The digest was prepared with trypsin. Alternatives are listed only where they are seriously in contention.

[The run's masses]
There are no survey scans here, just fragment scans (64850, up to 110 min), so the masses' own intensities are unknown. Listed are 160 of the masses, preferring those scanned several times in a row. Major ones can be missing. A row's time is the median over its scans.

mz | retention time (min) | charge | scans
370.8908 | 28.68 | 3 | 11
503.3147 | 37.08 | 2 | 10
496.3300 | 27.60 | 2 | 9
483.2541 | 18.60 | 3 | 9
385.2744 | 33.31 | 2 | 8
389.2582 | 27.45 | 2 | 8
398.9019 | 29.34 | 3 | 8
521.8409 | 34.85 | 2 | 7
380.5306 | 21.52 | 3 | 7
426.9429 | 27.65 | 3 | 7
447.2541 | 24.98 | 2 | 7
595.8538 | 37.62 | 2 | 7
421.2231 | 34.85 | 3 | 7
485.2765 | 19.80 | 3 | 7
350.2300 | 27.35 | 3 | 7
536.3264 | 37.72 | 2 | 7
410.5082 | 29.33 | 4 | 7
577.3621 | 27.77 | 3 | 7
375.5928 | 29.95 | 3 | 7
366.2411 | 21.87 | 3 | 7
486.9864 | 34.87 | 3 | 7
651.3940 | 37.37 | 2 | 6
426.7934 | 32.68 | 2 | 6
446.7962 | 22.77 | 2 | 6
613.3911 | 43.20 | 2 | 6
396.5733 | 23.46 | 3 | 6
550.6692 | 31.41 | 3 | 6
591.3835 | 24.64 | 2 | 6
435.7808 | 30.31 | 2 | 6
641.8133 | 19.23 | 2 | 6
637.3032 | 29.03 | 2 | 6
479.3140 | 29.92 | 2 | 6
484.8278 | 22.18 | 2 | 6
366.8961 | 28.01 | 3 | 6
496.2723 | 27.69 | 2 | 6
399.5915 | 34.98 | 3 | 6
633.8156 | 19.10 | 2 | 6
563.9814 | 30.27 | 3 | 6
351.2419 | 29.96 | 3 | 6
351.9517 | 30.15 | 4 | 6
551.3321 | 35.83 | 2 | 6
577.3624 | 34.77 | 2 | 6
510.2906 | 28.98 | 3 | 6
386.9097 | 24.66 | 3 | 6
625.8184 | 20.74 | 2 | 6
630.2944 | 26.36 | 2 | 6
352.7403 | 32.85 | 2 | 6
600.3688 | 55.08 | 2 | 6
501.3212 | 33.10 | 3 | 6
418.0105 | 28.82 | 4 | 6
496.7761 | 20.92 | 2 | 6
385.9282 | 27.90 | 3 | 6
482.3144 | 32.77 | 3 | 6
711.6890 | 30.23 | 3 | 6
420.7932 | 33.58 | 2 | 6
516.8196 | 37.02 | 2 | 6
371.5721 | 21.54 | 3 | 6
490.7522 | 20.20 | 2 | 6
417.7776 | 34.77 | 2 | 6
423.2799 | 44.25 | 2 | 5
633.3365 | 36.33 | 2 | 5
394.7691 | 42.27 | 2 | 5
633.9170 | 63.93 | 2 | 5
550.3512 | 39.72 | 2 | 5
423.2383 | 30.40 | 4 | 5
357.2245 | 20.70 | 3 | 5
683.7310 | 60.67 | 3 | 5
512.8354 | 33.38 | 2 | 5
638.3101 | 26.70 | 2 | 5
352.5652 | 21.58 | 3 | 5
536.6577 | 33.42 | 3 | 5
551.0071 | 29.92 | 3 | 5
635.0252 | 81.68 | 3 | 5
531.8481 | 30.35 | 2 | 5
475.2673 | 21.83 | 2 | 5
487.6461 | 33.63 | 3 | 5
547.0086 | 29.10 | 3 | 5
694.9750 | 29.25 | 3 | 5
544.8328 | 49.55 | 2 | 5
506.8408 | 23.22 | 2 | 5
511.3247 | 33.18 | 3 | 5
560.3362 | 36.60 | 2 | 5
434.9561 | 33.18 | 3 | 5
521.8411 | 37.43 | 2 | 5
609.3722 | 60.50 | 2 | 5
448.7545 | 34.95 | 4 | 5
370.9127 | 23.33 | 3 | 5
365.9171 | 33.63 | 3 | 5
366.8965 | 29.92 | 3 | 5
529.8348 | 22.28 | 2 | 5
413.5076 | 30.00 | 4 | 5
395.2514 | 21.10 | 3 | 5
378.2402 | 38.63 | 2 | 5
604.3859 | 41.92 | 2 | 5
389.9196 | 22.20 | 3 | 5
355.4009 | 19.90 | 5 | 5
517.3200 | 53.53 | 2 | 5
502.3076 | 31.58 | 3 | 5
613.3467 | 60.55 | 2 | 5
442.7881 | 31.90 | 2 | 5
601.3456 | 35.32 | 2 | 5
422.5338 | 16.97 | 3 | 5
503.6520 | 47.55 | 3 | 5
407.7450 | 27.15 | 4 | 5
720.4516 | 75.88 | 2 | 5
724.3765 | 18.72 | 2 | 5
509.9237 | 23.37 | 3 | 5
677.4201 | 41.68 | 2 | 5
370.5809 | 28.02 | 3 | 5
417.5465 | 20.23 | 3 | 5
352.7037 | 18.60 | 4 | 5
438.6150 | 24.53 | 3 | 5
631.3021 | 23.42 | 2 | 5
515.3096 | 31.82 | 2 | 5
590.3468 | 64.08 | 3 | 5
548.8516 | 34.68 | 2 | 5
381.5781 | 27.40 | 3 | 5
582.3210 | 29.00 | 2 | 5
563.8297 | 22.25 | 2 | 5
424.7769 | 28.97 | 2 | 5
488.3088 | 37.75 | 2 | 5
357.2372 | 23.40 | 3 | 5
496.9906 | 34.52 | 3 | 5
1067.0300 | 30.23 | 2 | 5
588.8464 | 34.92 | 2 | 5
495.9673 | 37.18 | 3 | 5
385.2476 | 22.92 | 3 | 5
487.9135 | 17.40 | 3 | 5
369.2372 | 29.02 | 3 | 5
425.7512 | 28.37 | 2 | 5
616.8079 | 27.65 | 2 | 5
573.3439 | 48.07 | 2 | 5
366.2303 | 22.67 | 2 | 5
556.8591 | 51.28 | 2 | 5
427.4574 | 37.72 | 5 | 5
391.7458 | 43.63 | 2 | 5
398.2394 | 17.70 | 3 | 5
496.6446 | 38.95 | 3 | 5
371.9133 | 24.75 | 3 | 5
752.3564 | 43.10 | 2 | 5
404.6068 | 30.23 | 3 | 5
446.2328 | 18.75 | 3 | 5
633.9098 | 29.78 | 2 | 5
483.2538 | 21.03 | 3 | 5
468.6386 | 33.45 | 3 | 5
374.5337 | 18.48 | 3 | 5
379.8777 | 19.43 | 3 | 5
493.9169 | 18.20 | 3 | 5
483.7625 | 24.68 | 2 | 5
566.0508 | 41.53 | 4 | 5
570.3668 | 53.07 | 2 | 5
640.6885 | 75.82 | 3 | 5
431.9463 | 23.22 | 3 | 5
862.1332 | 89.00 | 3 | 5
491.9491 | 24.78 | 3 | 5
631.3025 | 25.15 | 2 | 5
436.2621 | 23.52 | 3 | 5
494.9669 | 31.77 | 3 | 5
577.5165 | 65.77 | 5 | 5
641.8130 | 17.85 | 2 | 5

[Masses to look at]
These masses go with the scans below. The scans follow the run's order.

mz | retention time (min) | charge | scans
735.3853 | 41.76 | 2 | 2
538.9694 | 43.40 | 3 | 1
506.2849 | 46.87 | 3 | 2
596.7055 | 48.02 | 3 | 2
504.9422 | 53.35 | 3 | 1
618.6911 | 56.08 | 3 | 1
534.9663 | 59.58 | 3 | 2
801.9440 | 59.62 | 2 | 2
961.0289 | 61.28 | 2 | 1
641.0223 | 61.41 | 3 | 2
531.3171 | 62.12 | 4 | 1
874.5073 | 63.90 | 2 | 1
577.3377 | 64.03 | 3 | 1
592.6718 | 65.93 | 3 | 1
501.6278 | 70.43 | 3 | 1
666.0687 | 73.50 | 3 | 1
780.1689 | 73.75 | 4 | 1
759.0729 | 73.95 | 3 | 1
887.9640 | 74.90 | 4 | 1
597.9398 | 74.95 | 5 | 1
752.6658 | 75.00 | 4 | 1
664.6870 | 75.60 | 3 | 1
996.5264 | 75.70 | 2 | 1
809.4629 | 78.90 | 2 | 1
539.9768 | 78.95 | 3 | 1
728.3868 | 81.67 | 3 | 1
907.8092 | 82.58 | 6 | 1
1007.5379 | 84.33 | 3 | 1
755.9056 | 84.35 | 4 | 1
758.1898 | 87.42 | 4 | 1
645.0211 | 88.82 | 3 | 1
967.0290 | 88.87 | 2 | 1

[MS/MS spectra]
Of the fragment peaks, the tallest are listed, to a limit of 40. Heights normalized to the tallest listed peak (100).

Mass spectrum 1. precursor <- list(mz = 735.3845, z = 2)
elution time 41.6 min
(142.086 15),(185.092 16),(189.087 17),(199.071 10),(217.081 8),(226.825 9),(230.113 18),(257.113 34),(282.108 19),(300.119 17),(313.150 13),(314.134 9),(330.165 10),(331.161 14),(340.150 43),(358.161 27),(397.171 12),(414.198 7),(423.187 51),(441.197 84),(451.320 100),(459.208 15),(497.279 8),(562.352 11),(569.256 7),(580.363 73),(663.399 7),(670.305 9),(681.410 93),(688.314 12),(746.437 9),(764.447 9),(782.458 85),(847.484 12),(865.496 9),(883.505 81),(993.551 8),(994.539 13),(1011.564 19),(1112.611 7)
What each peak is: 451.320 [y1+] | 681.410 [y3+] | 782.458 [y4+] | 441.197 [b4-H2O+] | 883.505 [y5+] | 580.363 [y2+] | 340.150 [b3-H2O+] | 257.113 [b2+] | 358.161 [b3+] | 1011.564 [y6+] | 230.113 [int TQ] | 189.087 [int DT-CO] | 459.208 [b4+] | 142.086 [b1+] | 331.161 [int TTQ] | 313.150 [int TTQ-H2O] | 994.539 [y6-NH3+] | 688.314 [b6+] | 562.352 [y2-H2O+] | 330.165 [a3+] | 199.071 [int DT-H2O] | 670.305 [b6-H2O+] | 865.496 [y5-H2O+] | 764.447 [y4-H2O+] | 497.279 [y6-H2O++] | 993.551 [y6-H2O+] | 217.081 [int DT] | 569.256 [b5-H2O+] | 663.399 [y3-H2O+] | 1112.611 [y7+]
Proposed sequence: [+42.0106]-VDTTQTTTEK[+304.2071]
Est. probability: 99%

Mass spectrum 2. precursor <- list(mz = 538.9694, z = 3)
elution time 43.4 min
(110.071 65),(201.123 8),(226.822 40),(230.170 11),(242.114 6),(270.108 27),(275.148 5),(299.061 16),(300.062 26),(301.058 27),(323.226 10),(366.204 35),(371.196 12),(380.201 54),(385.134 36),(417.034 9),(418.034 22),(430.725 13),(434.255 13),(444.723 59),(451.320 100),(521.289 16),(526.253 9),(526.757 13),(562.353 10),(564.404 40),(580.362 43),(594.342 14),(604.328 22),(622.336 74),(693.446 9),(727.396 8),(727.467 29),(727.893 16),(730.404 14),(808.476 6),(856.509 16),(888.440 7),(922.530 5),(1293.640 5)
What each peak is: 451.320 [y1+] | 622.336 [b3+] | 110.071 [imm H] | 444.723 [b5++] | 380.201 [b4++] | 564.404 [y2+] | 727.467 [y3+] | 604.328 [b3-H2O+] | 521.289 [b2+] | 856.509 [y4+] | 594.342 [a3+] | 434.255 [b1+] | 371.196 [b4-H2O++] | 526.253 [b6++] | 888.440 [b5+]
Proposed sequence: [+304.2071]-ESTHEYLK[+304.2071]
Est. probability: 99%

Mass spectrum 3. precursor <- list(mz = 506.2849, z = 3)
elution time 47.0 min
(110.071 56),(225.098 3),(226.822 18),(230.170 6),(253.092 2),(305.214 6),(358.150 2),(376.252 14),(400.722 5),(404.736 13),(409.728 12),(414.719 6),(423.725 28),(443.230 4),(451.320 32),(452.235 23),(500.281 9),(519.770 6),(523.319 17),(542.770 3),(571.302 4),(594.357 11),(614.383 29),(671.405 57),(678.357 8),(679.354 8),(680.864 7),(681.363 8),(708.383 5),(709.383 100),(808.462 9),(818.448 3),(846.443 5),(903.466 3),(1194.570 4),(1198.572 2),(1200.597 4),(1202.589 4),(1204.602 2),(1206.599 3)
What each peak is: 709.383 [b4+] | 671.405 [y3+] | 110.071 [imm H] | 451.320 [y1+] | 614.383 [y2+] | 423.725 [b5++] | 452.235 [b6++] | 523.319 [b2+] | 376.252 [b1+] | 404.736 [y4++] | 594.357 [b3+] | 500.281 [prec-H2O+++] | 808.462 [y4+] | 305.214 [intact tag] | 414.719 [b5-H2O++] | 846.443 [b5+] | 443.230 [b6-H2O++] | 571.302 [y7++] | 225.098 [int DH-CO] | 818.448 [a5+] | 903.466 [b6+] | 253.092 [int DH] | 358.150 [int HGY]
Proposed sequence: [+304.2071]-AFADHGYK[+304.2071]
Est. probability: 99%

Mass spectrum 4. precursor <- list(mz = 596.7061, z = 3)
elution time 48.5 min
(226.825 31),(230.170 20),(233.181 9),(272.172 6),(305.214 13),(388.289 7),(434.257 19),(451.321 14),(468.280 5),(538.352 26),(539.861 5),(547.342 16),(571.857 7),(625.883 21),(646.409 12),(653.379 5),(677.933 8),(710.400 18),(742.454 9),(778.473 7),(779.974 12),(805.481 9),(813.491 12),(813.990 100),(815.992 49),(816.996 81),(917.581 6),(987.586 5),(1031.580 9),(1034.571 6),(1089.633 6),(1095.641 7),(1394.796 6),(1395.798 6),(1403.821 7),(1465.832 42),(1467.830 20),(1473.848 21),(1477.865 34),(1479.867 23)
What each peak is: 538.352 [y2+] | 625.883 [b6++] | 434.257 [b1+] | 710.400 [y4+] | 547.342 [b2+] | 451.321 [y1+] | 305.214 [intact tag] | 646.409 [b3+] | 677.933 [y7++] | 571.857 [y5++] | 653.379 [y3+] | 539.861 [b4++]
Proposed sequence: [+304.2071]-ELVK[+304.2071]GDSK[+304.2071]
Est. probability: 99%

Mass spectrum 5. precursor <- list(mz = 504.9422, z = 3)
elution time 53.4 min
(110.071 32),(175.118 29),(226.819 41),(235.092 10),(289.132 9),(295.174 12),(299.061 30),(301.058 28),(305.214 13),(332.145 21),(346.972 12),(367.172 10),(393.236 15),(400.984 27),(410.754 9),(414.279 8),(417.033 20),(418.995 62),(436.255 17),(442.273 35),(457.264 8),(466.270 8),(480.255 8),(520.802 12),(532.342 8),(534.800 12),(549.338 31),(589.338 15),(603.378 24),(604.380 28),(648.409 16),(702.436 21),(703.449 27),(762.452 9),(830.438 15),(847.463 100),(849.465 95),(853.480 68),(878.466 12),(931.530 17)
What each peak is: 442.273 [b1+] | 110.071 [imm H] | 332.145 [y3+] | 931.530 [b5+] | 393.236 [b4-H2O++] | 589.338 [b2+] | 305.214 [intact tag] | 534.800 [b6++] | 295.174 [b2++] | 235.092 [y2+] | 367.172 [int TQH] | 414.279 [a1+] | 480.255 [int ITQH] | 457.264 [b5-H2O++] | 466.270 [b5++]
Proposed sequence: [+304.2071]-HFITQHLPTD
Est. probability: 99%

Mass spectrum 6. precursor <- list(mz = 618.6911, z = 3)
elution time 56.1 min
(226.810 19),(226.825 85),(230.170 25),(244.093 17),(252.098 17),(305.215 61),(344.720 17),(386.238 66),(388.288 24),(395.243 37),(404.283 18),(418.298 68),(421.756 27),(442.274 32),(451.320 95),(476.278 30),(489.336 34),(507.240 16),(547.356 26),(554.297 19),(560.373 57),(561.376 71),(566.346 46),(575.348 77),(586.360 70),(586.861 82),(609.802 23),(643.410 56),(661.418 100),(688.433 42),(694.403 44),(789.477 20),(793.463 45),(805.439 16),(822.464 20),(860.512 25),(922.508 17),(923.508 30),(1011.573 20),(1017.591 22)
What each peak is: 451.320 [y1+] | 575.348 [b3+] | 305.215 [intact tag] | 566.346 [y2+] | 694.403 [y3+] | 688.433 [b4+] | 923.508 [y5+] | 476.278 [b2+] | 547.356 [a3+] | 860.512 [b6+] | 789.477 [b5+] | 822.464 [y4+] | 805.439 [y4-NH3+]
Proposed sequence: [+304.2071]-GNVLTAATQQDK[+304.2071]
Est. probability: 99%

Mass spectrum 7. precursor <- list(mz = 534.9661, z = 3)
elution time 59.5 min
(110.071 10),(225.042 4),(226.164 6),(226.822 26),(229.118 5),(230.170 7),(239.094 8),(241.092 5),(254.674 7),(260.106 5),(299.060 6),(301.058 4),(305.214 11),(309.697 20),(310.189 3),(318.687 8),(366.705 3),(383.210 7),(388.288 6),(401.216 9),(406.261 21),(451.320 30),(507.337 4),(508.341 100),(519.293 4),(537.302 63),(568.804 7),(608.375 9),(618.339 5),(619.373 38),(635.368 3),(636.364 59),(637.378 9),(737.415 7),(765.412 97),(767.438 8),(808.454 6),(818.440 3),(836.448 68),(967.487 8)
What each peak is: 508.341 [y2+] | 765.412 [b4+] | 836.448 [b5+] | 537.302 [b2+] | 636.364 [b3+] | 619.373 [y3-NH3+] | 451.320 [y1+] | 406.261 [b1+] | 305.214 [intact tag] | 608.375 [a3+] | 967.487 [b6+] | 767.438 [y4+] | 737.415 [a4+] | 254.674 [y2++] | 226.164 [y1++] | 808.454 [a5+] | 260.106 [int MQ] | 229.118 [int VE] | 519.293 [b2-H2O+] | 818.440 [b5-H2O+] | 310.189 [y3-NH3++]
Proposed sequence: [+304.2071]-TMVEAMQGK[+304.2071]
Est. probability: 99%

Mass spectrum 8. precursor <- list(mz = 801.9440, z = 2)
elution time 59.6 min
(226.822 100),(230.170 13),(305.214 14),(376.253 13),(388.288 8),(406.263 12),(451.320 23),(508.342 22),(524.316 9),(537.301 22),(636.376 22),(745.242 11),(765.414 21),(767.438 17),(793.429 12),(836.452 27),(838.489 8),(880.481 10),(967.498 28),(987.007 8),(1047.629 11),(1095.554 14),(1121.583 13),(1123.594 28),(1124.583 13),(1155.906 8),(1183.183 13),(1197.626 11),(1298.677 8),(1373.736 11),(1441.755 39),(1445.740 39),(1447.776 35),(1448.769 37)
Same neutral mass as scan 7, at another charge and at about the same time. The peaks in common include scan 7's b2+, b3+, b4+, b5+, b6+, y1+, y2+ and y4+.
What each peak is: 967.498 [b6+] | 836.452 [b5+] | 451.320 [y1+] | 508.342 [y2+] | 537.301 [b2+] | 636.376 [b3+] | 765.414 [b4+] | 767.438 [y4+] | 305.214 [intact tag] | 1095.554 [b7+] | 406.263 [b1+] | 793.429 [prec-NH3++] | 1197.626 [y8+] | 838.489 [y5+]
Proposed sequence: [+304.2071]-TMVEAMQGK[+304.2071]
Est. probability: 99%

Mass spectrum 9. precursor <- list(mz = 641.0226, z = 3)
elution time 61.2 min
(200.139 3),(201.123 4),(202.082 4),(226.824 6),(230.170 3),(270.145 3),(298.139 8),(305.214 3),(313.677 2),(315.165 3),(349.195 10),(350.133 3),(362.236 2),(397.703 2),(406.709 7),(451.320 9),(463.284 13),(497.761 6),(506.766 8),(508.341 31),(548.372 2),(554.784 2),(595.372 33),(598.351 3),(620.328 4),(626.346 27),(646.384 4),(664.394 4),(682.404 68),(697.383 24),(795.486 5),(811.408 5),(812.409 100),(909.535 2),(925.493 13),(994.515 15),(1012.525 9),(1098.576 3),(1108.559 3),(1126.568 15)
What each peak is: 812.409 [b5+] | 682.404 [y4+] | 595.372 [y3+] | 508.341 [y2+] | 626.346 [b3+] | 697.383 [b4+] | 1126.568 [b8+] | 994.515 [b7-H2O+] | 463.284 [b2+] | 925.493 [b6+] | 1012.525 [b7+] | 451.320 [y1+] | 795.486 [y5+] | 201.123 [int LS] | 202.082 [int SN] | 664.394 [y4-H2O+] | 305.214 [intact tag] | 598.351 [a3+] | 1108.559 [b8-H2O+] | 315.165 [int LSN] | 350.133 [int YAD] | 1098.576 [a8+] | 362.236 [b1+] | 909.535 [y6+]
Proposed sequence: [+304.2071]-GTYADLSNISSGK[+304.2071]
Est. probability: 99%

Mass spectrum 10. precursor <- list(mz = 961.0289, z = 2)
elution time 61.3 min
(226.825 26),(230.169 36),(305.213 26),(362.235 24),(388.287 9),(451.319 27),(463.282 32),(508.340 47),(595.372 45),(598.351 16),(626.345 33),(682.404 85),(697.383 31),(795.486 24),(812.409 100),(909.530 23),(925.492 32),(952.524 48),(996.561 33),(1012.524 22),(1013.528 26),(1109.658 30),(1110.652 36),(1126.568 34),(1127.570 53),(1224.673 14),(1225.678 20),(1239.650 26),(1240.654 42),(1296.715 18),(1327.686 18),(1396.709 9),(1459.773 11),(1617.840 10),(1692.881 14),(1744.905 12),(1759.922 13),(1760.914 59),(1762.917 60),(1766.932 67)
Same neutral mass as scan 9, in a different charge state and at about the same time. The peaks in common include scan 9's b7+, b8+, y1+, y2+, y3+, y4+, y5+ and y6+.
What each peak is: 812.409 [b5+] | 682.404 [y4+] | 508.340 [y2+] | 595.372 [y3+] | 1126.568 [b8+] | 626.345 [b3+] | 996.561 [y7+] | 463.282 [b2+] | 925.492 [b6+] | 697.383 [b4+] | 451.319 [y1+] | 305.213 [intact tag] | 1239.650 [b9+] | 1013.528 [b7+ isotope] | 795.486 [y5+] | 362.235 [b1+] | 909.530 [y6+] | 1012.524 [b7+] | 1225.678 [y9+ isotope] | 598.351 [a3+] | 1224.673 [y9+]
Proposed sequence: [+304.2071]-GTYADLSNISSGK[+304.2071]
Est. probability: 99%

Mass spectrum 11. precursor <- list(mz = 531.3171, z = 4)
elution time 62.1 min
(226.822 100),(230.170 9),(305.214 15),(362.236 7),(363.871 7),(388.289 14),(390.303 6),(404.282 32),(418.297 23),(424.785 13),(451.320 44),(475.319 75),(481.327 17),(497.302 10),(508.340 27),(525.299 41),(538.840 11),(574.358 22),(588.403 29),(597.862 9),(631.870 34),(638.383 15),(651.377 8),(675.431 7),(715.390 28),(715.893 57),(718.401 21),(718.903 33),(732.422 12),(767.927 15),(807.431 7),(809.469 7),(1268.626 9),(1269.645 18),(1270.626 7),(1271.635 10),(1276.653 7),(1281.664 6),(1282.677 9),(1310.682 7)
What each peak is: 475.319 [b2+] | 715.893 [y11-NH3++] | 631.870 [y9++] | 404.282 [b1+] | 588.403 [b3+] | 574.358 [y8++] | 481.327 [y6++] | 305.214 [intact tag] | 767.927 [y12++] | 424.785 [y5++] | 538.840 [y7++] | 675.431 [b4+]
Proposed sequence: [+304.2071]-VAISGQDADLAGIK[+304.2071]R
Est. probability: 99%

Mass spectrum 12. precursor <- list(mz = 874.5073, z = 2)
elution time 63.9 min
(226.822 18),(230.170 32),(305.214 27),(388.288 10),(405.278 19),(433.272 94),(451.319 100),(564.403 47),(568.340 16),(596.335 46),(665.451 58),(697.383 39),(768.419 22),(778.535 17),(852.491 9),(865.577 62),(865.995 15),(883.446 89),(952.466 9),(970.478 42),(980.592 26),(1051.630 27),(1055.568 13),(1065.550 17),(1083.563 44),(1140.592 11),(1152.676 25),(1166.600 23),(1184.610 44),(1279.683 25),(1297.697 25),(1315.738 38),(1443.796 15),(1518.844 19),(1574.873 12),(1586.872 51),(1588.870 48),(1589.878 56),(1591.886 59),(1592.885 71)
What each peak is: 451.319 [y1+] | 433.272 [b1+] | 883.446 [b5+] | 665.451 [y3+] | 564.403 [y2+] | 596.335 [b2+] | 1184.610 [b8+] | 1083.563 [b7+] | 970.478 [b6+] | 697.383 [b3+] | 1315.738 [y9+] | 305.214 [intact tag] | 1051.630 [y7+] | 980.592 [y6+] | 1297.697 [b9+] | 1152.676 [y8+] | 1279.683 [b9-H2O+] | 1166.600 [b8-H2O+] | 768.419 [b4+] | 405.278 [a1+] | 1065.550 [b7-H2O+] | 778.535 [y4+] | 568.340 [a2+] | 865.995 [prec-NH3++] | 1055.568 [a7+] | 952.466 [b6-H2O+]
Proposed sequence: [+304.2071]-QYTADSLTLK[+304.2071]
Est. probability: 99%

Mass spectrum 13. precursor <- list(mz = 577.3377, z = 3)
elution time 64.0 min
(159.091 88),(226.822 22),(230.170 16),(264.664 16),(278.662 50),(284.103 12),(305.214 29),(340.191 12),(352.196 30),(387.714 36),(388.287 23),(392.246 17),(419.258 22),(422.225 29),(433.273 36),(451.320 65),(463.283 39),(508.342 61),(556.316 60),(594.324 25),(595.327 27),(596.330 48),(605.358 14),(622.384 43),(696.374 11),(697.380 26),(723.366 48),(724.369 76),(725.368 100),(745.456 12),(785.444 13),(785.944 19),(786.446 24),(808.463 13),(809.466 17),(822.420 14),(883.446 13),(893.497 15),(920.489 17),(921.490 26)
What each peak is: 451.320 [y1+] | 596.330 [b2+] | 433.273 [b1+] | 305.214 [intact tag] | 697.380 [b3+] | 883.446 [b5+]
Proposed sequence: [+304.2071]-QYTADSLT[-18.0106]LK[+304.2071]
Est. probability: 20%
Other contenders: [+304.2071]-QYTADS[-18.0106]LTLK[+304.2071] (15%)
Same sequence; the site is what is uncertain.

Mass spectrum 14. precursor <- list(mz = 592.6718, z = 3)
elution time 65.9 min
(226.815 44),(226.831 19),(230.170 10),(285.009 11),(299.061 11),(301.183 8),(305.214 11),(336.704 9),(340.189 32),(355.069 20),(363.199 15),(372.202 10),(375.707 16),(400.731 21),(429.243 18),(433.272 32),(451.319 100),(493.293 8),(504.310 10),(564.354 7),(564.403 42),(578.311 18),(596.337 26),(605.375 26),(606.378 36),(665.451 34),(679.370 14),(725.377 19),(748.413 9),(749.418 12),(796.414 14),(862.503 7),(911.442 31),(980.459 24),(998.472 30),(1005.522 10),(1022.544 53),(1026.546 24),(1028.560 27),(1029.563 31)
Against scan 12, the neutral mass is about 27.99 Da heavier. Recurring here: that scan's b1+, b2+, y1+, y2+ and y3+. Shifted by that mass: that scan's b3+ to 725.377, b4+ to 796.414, b5+ to 911.442, b6+ to 998.472.
What each peak is: 451.319 [y1+] | 564.403 [y2+] | 665.451 [y3+] | 433.272 [b1+] | 911.442 [b5+] | 998.472 [b6+] | 596.337 [b2+] | 980.459 [b6-H2O+] | 725.377 [b3+] | 796.414 [b4+] | 305.214 [intact tag]
Proposed sequence: [+304.2071]-QYT[+27.9949]ADSLTLK[+304.2071]
Est. probability: 90%

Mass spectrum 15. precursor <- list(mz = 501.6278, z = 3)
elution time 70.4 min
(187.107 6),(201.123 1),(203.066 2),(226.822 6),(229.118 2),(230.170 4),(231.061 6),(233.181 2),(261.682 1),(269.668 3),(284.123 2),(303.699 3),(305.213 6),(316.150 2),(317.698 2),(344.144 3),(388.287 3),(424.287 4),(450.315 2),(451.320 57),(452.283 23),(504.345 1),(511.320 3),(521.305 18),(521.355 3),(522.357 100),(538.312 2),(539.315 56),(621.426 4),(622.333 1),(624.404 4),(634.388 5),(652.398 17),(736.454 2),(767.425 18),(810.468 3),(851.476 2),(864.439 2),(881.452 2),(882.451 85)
What each peak is: 522.357 [y2+] | 882.451 [b5+] | 451.320 [y1+] | 539.315 [b2+] | 452.283 [b1+] | 521.305 [b2-H2O+] | 767.425 [b4+] | 652.398 [b3+] | 231.061 [int DD] | 305.213 [intact tag] | 634.388 [b3-H2O+] | 621.426 [y3+] | 624.404 [a3+] | 424.287 [a1+] | 344.144 [int IDD] | 511.320 [a2+] | 229.118 [int ID] | 316.150 [int SID] | 736.454 [y4+] | 864.439 [b5-H2O+] | 203.066 [int DD-CO] | 851.476 [y5+] | 261.682 [y2++] | 504.345 [y2-H2O+] | 201.123 [int SI]
Proposed sequence: [+304.2071]-FSIDDVAK[+304.2071]
Est. probability: 99%

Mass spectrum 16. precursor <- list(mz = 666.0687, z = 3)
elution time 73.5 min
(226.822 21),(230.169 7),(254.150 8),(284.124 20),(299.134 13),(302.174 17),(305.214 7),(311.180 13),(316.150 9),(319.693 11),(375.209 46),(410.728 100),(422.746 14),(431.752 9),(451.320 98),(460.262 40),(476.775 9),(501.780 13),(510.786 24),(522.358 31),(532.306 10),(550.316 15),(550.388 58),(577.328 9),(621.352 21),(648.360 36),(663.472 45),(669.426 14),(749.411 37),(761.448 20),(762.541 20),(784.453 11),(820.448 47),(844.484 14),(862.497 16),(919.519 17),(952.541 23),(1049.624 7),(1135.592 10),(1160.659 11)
What each peak is: 451.320 [y1+] | 550.388 [y2+] | 820.448 [b6+] | 663.472 [y3+] | 749.411 [b5+] | 621.352 [b4+] | 762.541 [y4+] | 919.519 [b7+] | 550.316 [b3+] | 1135.592 [b9+] | 532.306 [b3-H2O+] | 316.150 [int VTD] | 305.214 [intact tag]
Proposed sequence: [+304.2071]-SASAQAVTDVVLVK[+304.2071]
Est. probability: 99%
Likely co-fragmented peptide: [+304.2071]-AGSGALTLGQPNSPGVPADFAK[+304.2071] (4+, m/z 666.62): 522.358 [y2+] | 577.328 [b4+] | 648.360 [b5+] | 669.426 [y3+] | 761.448 [b6+] | 784.453 [y4+] | 862.497 [b7+] | 952.541 [y6+] | 1160.659 [b10+]

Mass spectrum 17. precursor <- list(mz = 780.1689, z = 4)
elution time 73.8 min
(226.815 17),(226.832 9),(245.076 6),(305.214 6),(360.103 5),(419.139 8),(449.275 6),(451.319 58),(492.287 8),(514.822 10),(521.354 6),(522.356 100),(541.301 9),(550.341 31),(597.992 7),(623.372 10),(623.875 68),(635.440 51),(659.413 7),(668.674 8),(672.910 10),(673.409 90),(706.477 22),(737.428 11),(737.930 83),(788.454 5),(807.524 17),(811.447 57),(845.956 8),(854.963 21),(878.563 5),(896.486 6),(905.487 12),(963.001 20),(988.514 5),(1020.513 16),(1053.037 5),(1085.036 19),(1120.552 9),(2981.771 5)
What each peak is: 522.356 [y2+] | 673.409 [b7++] | 737.930 [b8++] | 623.875 [b6++] | 451.319 [y1+] | 811.447 [b9++] | 635.440 [y3+] | 550.341 [b5++] | 706.477 [y4+] | 854.963 [b10++] | 963.001 [b12++] | 1085.036 [b14++] | 807.524 [y5+] | 1020.513 [b13++] | 905.487 [b11++] | 514.822 [b4++] | 1120.552 [b15++] | 845.956 [b10-H2O++] | 419.139 [int STDD] | 245.076 [int DE] | 896.486 [b11-H2O++] | 305.214 [intact tag] | 878.563 [y6+] | 360.103 [int DDE]
Proposed sequence: [+304.2071]-SK[+304.2071]GFAFVEM[+15.9949]STDDEAATAIAK[+304.2071]
Est. probability: 99%

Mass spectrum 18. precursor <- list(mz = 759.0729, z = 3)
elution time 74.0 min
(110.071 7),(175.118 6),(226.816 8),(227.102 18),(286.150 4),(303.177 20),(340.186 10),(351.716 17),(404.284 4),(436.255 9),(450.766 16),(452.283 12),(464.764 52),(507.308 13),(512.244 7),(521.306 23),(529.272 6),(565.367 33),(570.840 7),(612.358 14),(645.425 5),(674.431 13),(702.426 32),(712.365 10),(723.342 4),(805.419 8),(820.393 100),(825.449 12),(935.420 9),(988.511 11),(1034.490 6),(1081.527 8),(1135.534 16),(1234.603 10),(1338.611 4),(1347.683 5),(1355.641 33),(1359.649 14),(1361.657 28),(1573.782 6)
What each peak is: 820.393 [y8+] | 464.764 [b5++] | 565.367 [b2+] | 702.426 [b3+] | 521.306 [b6++] | 303.177 [y3+] | 227.102 [int PE] | 351.716 [b3++] | 1135.534 [y11+] | 612.358 [b8-H2O++] | 674.431 [a3+] | 452.283 [b1+] | 340.186 [int PEI] | 1234.603 [y12+] | 935.420 [y9+] | 110.071 [imm H] | 570.840 [b7++] | 175.118 [y1+] | 1573.782 [y15+] | 1034.490 [y10+] | 1347.683 [y13+] | 723.342 [y7+] | 286.150 [y3-NH3+]
Proposed sequence: [+304.2071]-FLHPEIVTVDPGYAEAGR
Est. probability: 99%
Likely co-fragmented peptide: [+304.2071]-MFELYPEQR (2+, m/z 758.89): 529.272 [y4+] | 712.365 [b3+] | 805.419 [y6+] | 825.449 [b4+] | 988.511 [b5+] | 1081.527 [y8+]

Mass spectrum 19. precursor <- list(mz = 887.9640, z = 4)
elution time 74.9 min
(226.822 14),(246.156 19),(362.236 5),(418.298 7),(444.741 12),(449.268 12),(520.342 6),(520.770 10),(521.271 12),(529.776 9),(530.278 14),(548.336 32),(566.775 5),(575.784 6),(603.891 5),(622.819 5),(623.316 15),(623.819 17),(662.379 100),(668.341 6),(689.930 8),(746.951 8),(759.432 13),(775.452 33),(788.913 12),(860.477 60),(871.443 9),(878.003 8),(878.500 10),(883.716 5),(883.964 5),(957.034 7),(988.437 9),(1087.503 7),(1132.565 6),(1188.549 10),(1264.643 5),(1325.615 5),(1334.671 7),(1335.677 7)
What each peak is: 246.156 [y2+] | 623.316 [y5+] | 878.500 [b11++ isotope] | 1188.549 [y10+] | 988.437 [y8+] | 746.951 [b9++] | 878.003 [b11++] | 689.930 [b8++] | 1087.503 [y9+] | 957.034 [b13++] | 418.298 [b1+] | 883.716 [prec-NH3++++] | 603.891 [b6++] | 1325.615 [y11+] | 883.964 [prec-NH3++++ isotope]
Proposed sequence: [+304.2071]-IK[+304.2071]GVEATANFDTGPLTHTVSYDYVDAR
Est. probability: 90%

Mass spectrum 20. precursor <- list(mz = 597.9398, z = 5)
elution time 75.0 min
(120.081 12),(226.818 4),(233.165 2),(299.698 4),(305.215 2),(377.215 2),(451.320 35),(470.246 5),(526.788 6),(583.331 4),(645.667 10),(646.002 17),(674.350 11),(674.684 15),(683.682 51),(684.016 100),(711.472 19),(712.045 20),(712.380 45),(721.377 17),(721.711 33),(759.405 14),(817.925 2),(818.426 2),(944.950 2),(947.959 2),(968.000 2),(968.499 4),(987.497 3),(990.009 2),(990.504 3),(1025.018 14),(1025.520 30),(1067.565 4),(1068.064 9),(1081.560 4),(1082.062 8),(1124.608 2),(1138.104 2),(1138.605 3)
What each peak is: 684.016 [b15+++ isotope] | 683.682 [b15+++] | 451.320 [y1+] | 721.711 [b16+++ isotope] | 1025.520 [b15++ isotope] | 711.472 [y3+] | 646.002 [b14+++ isotope] | 721.377 [b16+++] | 1025.018 [b15++] | 120.081 [imm F] | 645.667 [b14+++] | 1082.062 [b16++ isotope] | 526.788 [b6++] | 470.246 [b5++] | 299.698 [y2++] | 968.499 [b14++ isotope] | 1081.560 [b16++] | 583.331 [b7++] | 1138.605 [b17++ isotope] | 968.000 [b14++] | 377.215 [b3++] | 305.215 [intact tag] | 1138.104 [b17++] | 818.426 [b11-NH3++ isotope] | 817.925 [b11-NH3++]
Proposed sequence: [+304.2071]-RYEGEIIQSDRPGENILLFK[+304.2071]
Est. probability: 99%

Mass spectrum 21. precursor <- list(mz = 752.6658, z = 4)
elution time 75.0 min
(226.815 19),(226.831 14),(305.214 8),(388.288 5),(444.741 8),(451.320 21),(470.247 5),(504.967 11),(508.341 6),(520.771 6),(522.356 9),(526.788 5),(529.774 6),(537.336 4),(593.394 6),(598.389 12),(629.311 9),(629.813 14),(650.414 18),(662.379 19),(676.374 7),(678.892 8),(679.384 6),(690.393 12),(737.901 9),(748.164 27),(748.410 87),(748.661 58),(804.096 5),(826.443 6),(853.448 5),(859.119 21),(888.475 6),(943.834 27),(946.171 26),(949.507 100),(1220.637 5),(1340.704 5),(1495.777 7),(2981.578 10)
What each peak is: 748.410 [prec-NH3++++] | 748.661 [prec-NH3++++ isotope] | 748.164 [prec-H2O++++] | 451.320 [y1+] | 690.393 [y15+++] | 598.389 [y2+] | 504.967 [y10+++] | 678.892 [y9++] | 305.214 [intact tag] | 1495.777 [b10+] | 826.443 [b11++] | 470.247 [b5++] | 526.788 [b6++] | 804.096 [b18+++]
Proposed sequence: [+304.2071]-RYEGEIIQSDRPGENILLFK[+304.2071] plus a sodium ion in place of a proton (+21.982 Da), site not determined
Est. probability: 40%

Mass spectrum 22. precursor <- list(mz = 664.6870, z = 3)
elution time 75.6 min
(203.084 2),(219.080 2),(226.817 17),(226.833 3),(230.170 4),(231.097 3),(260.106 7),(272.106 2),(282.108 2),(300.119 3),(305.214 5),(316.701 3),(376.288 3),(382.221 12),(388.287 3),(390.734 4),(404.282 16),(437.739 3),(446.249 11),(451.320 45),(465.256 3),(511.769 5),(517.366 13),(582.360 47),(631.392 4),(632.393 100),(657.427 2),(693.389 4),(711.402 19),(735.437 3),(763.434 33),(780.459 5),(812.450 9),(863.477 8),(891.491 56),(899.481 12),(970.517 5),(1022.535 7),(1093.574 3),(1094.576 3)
What each peak is: 632.393 [b3+] | 891.491 [b5+] | 582.360 [y2+] | 451.320 [y1+] | 763.434 [b4+] | 711.402 [y3+] | 404.282 [b1+] | 517.366 [b2+] | 899.481 [y5+] | 812.450 [y4+] | 260.106 [int MQ] | 1022.535 [b6+] | 305.214 [intact tag] | 970.517 [y6+] | 693.389 [y3-H2O+] | 376.288 [a1+] | 1094.576 [b7+ isotope] | 735.437 [a4+] | 231.097 [int TE] | 1093.574 [b7+] | 203.084 [int MA]
Proposed sequence: [+304.2071]-VLDMQMASTEMK[+304.2071]
Est. probability: 99%

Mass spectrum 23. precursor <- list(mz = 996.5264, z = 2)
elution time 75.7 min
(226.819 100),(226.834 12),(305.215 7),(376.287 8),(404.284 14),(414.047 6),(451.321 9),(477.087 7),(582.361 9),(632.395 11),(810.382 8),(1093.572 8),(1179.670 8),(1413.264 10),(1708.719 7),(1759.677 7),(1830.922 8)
Same neutral mass as scan 22, in a different charge state and at about the same time. Recurring here: that scan's b1+, b3+, b7+, y1+ and y2+.
What each peak is: 404.284 [b1+] | 632.395 [b3+] | 582.361 [y2+] | 451.321 [y1+] | 376.287 [a1+] | 1093.572 [b7+] | 305.215 [intact tag]
Proposed sequence: [+304.2071]-VLDMQMASTEMK[+304.2071]
Est. probability: 90%

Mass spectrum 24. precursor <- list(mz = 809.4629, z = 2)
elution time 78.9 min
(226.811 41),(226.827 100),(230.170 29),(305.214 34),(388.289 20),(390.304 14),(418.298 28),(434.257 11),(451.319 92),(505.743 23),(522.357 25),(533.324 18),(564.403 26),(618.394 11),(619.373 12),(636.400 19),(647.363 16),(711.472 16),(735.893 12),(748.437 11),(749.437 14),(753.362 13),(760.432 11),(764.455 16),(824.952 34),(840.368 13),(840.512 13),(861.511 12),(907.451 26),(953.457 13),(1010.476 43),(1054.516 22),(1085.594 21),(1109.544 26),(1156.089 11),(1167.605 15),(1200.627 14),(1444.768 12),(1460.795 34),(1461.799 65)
What each peak is: 451.319 [y1+] | 305.214 [intact tag] | 418.298 [b1+] | 564.403 [y2+] | 907.451 [b5+] | 1054.516 [b6+] | 1085.594 [y6+] | 533.324 [b2+] | 711.472 [y3+] | 647.363 [b3+] | 1167.605 [b7+] | 390.304 [a1+] | 1200.627 [y7+] | 840.512 [y4+] | 619.373 [a3+]
Proposed sequence: [+304.2071]-IDNMEFLK[+304.2071]
Est. probability: 99%

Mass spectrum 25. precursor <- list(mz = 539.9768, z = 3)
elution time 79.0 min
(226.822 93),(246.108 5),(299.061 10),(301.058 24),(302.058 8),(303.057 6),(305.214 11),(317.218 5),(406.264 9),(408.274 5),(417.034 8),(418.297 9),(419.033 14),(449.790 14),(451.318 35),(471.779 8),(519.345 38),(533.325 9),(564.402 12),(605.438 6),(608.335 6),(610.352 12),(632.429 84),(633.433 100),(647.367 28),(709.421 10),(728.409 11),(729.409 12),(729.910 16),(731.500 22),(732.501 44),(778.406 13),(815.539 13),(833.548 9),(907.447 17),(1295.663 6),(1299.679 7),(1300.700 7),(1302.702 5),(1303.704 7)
Same neutral mass as scan 24, in a different charge state and at about the same time. Recurring here: scan 24's b1+, b2+, b3+, b5+, y1+ and y2+.
What each peak is: 451.318 [y1+] | 647.367 [b3+] | 907.447 [b5+] | 778.406 [b4+] | 564.402 [y2+] | 305.214 [intact tag] | 418.297 [b1+] | 533.325 [b2+]
Proposed sequence: [+304.2071]-IDNMEFLK[+304.2071]
Est. probability: 99%

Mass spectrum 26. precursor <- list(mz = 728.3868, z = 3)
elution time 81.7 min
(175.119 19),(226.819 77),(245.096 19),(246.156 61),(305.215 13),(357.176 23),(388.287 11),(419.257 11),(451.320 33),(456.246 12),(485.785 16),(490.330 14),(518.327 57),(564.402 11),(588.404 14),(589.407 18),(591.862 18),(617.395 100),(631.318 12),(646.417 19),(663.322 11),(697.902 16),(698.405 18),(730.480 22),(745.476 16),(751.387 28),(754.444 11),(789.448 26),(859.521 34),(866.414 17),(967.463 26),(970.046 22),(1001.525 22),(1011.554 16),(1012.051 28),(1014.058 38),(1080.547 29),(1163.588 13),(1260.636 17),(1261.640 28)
What each peak is: 617.395 [b4+] | 518.327 [b3+] | 859.521 [b6+] | 1080.547 [y8+] | 751.387 [y5+] | 967.463 [y7+] | 730.480 [b5+] | 175.119 [y1+] | 1260.636 [y10-CH4SO+] | 866.414 [y6+] | 490.330 [a3+] | 1163.588 [y9-CH4SO+] | 305.215 [intact tag] | 419.257 [b2+]
Proposed sequence: [+304.2071]-GGVVIEPM[+15.9949]LTDQWYVR
Est. probability: 99%

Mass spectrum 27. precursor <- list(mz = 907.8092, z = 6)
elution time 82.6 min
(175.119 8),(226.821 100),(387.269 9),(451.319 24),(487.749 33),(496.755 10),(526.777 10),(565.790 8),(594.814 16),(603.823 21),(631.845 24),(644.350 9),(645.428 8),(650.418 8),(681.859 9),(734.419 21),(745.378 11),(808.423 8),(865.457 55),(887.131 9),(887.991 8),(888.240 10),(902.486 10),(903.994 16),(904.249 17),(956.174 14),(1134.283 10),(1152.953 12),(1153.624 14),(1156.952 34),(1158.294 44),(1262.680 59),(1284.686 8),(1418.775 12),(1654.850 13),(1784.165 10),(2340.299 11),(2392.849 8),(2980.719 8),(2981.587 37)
What each peak is: no assignments
Proposed sequence: no confident match

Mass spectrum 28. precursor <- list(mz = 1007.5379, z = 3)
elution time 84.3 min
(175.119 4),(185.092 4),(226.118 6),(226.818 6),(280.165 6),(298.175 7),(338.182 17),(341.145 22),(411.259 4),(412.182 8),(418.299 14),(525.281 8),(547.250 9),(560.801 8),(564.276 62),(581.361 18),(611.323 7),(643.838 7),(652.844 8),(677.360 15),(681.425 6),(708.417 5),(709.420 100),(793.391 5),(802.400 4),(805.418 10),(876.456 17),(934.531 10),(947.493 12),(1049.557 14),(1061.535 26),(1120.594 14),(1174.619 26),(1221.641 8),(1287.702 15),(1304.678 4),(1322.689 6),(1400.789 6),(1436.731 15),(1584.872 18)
What each peak is: 709.420 [b3+] | 564.276 [y4+] | 1061.535 [y9+] | 1174.619 [y10+] | 341.145 [int PQD] | 581.361 [b2+] | 1584.872 [y14+] | 876.456 [y7+] | 338.182 [y2+] | 1287.702 [y11+] | 1436.731 [b10+] | 677.360 [y5+] | 418.299 [b1+] | 1120.594 [b7+] | 1049.557 [b6+] | 947.493 [y8+] | 805.418 [y6+] | 934.531 [b5+] | 547.250 [y4-NH3+] | 412.182 [int PQDA] | 1221.641 [b8+] | 298.175 [int PSL] | 1322.689 [b9+] | 1400.789 [y12+] | 681.425 [a3+] | 280.165 [int PSL-H2O] | 226.118 [int QP] | 411.259 [int PSLI] | 185.092 [int PS] | 175.119 [y1+] | 1304.678 [b9-H2O+]
Proposed sequence: [+304.2071]-LYQPQDATTNPSLILNAAQIPEYR
Est. probability: 99%

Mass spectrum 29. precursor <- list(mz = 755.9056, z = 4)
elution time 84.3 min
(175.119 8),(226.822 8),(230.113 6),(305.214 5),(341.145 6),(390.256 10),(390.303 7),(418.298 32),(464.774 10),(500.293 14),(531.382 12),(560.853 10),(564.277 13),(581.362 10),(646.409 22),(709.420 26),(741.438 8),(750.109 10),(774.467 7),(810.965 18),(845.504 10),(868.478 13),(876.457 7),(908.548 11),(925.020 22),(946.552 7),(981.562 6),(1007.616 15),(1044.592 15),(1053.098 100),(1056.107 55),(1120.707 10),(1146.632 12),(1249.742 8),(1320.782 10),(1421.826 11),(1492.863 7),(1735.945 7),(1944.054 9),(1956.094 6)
Same neutral mass as scan 28, in a different charge state and at about the same time. The peaks in common include scan 28's b1+, b2+, b3+, y1+, y4+ and y7+.
What each peak is: 418.298 [b1+] | 709.420 [b3+] | 564.277 [y4+] | 581.362 [b2+] | 175.119 [y1+] | 390.303 [a1+] | 876.457 [y7+] | 305.214 [intact tag]
Proposed sequence: [+304.2071]-LYQPQDATTNPSLILNAAQIPEYR
Est. probability: 90%
Likely co-fragmented peptide: [+304.2071]-LIDQATAEIVETAK[+304.2071]R (3+, m/z 756.11): 531.382 [b2+] | 646.409 [b3+] | 774.467 [b4+] | 845.504 [b5+] | 908.548 [y5+] | 946.552 [b6+] | 1007.616 [y6+] | 1120.707 [y7+] | 1146.632 [b8+] | 1249.742 [y8+] | 1320.782 [y9+] | 1421.826 [y10+] | 1492.863 [y11+] | 1735.945 [y13+]

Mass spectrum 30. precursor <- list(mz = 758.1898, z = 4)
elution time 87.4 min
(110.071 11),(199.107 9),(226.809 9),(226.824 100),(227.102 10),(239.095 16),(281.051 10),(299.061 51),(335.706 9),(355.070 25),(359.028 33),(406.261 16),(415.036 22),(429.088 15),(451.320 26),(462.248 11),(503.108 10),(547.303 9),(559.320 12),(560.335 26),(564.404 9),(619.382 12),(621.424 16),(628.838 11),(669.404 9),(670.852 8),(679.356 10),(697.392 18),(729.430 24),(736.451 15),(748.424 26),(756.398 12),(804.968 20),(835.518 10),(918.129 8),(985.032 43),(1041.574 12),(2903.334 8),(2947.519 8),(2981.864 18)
What each peak is: 985.032 [b12++] | 748.424 [b7++] | 451.320 [y1+] | 804.968 [b8++] | 621.424 [y3+] | 736.451 [y4+] | 619.382 [b5++] | 1041.574 [b13++] | 835.518 [y5+] | 564.404 [y2+]
Proposed sequence: [+304.2071]-C[+57.0215]INK[+304.2071]LEEITSGDLIVDGLK[+304.2071]
Est. probability: 99%

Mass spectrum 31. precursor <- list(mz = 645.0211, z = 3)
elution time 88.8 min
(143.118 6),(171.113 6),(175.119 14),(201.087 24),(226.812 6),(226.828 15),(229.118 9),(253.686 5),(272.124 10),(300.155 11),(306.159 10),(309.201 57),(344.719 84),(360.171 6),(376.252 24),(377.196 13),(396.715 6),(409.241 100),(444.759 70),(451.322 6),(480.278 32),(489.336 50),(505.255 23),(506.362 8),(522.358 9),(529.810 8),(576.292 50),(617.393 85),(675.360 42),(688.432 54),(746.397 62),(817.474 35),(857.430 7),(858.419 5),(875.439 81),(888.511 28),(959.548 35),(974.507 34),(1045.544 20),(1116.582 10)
What each peak is: 617.393 [b3+] | 875.439 [y8+] | 746.397 [y7+] | 688.432 [b4+] | 489.336 [b2+] | 576.292 [y5+] | 675.360 [y6+] | 817.474 [b5+] | 959.548 [b7+] | 974.507 [y9+] | 888.511 [b6+] | 201.087 [int AE] | 376.252 [b1+] | 505.255 [y4+] | 1045.544 [y10+] | 175.119 [y1+] | 377.196 [y3+] | 300.155 [int AVE] | 272.124 [int AEA] | 306.159 [y2+] | 1116.582 [y11+] | 229.118 [int VE] | 857.430 [y8-H2O+] | 171.113 [int AV] | 360.171 [y3-NH3+] | 143.118 [int AV-CO] | 858.419 [y8-NH3+]
Proposed sequence: [+304.2071]-ALQAEAAVEAVAQAMR
Est. probability: 99%

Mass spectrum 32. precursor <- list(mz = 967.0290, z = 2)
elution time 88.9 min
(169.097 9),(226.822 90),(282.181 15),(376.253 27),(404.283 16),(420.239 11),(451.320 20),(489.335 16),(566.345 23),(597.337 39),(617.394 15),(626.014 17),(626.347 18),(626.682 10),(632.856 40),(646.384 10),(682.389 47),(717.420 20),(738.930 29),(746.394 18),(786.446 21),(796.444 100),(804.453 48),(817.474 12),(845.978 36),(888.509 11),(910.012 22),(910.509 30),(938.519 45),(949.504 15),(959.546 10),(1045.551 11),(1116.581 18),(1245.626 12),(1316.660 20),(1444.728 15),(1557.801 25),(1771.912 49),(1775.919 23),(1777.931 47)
Same neutral mass as scan 31, in a different charge state and at about the same time. The peaks in common include that scan's b2+, b3+, b5+, b6+, b7+, y7+, y10+ and y11+.
What each peak is: 376.253 [b1+] | 1557.801 [y15+] | 1316.660 [y13+] | 746.394 [y7+] | 1116.581 [y11+] | 489.335 [b2+] | 1444.728 [y14+] | 617.394 [b3+] | 1245.626 [y12+] | 817.474 [b5+] | 888.509 [b6+] | 1045.551 [y10+] | 959.546 [b7+]
Proposed sequence: [+304.2071]-ALQAEAAVEAVAQAMR
Est. probability: 99%

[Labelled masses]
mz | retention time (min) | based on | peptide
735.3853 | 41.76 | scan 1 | [+42.0106]-VDTTQTTTEK[+304.2071]
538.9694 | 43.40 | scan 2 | [+304.2071]-ESTHEYLK[+304.2071]
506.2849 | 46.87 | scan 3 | [+304.2071]-AFADHGYK[+304.2071]
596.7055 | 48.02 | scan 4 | [+304.2071]-ELVK[+304.2071]GDSK[+304.2071]
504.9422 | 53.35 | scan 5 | [+304.2071]-HFITQHLPTD
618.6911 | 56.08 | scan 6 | [+304.2071]-GNVLTAATQQDK[+304.2071]
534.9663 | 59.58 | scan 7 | [+304.2071]-TMVEAMQGK[+304.2071]
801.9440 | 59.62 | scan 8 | [+304.2071]-TMVEAMQGK[+304.2071]
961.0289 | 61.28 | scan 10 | [+304.2071]-GTYADLSNISSGK[+304.2071]
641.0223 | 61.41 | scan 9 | [+304.2071]-GTYADLSNISSGK[+304.2071]
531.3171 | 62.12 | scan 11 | [+304.2071]-VAISGQDADLAGIK[+304.2071]R
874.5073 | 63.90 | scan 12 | [+304.2071]-QYTADSLTLK[+304.2071]
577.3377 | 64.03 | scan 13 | [+304.2071]-QYTADSLT[-18.0106]LK[+304.2071] (only a guess)
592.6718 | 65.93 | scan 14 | [+304.2071]-QYT[+27.9949]ADSLTLK[+304.2071]
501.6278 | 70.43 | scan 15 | [+304.2071]-FSIDDVAK[+304.2071]
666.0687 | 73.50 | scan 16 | [+304.2071]-SASAQAVTDVVLVK[+304.2071]
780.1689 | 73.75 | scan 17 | [+304.2071]-SK[+304.2071]GFAFVEM[+15.9949]STDDEAATAIAK[+304.2071]
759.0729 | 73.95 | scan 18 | [+304.2071]-FLHPEIVTVDPGYAEAGR
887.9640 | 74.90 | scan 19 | [+304.2071]-IK[+304.2071]GVEATANFDTGPLTHTVSYDYVDAR
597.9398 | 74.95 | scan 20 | [+304.2071]-RYEGEIIQSDRPGENILLFK[+304.2071]
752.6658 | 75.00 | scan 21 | [+304.2071]-RYEGEIIQSDRPGENILLFK[+304.2071] + a sodium ion in place of a proton (+21.982 Da) (site open) (only a guess)
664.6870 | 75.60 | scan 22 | [+304.2071]-VLDMQMASTEMK[+304.2071]
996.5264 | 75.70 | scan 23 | [+304.2071]-VLDMQMASTEMK[+304.2071]
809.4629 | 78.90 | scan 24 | [+304.2071]-IDNMEFLK[+304.2071]
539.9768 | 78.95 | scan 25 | [+304.2071]-IDNMEFLK[+304.2071]
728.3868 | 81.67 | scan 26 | [+304.2071]-GGVVIEPM[+15.9949]LTDQWYVR
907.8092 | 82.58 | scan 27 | unknown
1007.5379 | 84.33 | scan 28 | [+304.2071]-LYQPQDATTNPSLILNAAQIPEYR
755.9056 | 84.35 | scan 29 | [+304.2071]-LYQPQDATTNPSLILNAAQIPEYR
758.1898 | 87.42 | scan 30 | [+304.2071]-C[+57.0215]INK[+304.2071]LEEITSGDLIVDGLK[+304.2071]
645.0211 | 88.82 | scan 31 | [+304.2071]-ALQAEAAVEAVAQAMR
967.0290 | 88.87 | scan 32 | [+304.2071]-ALQAEAAVEAVAQAMR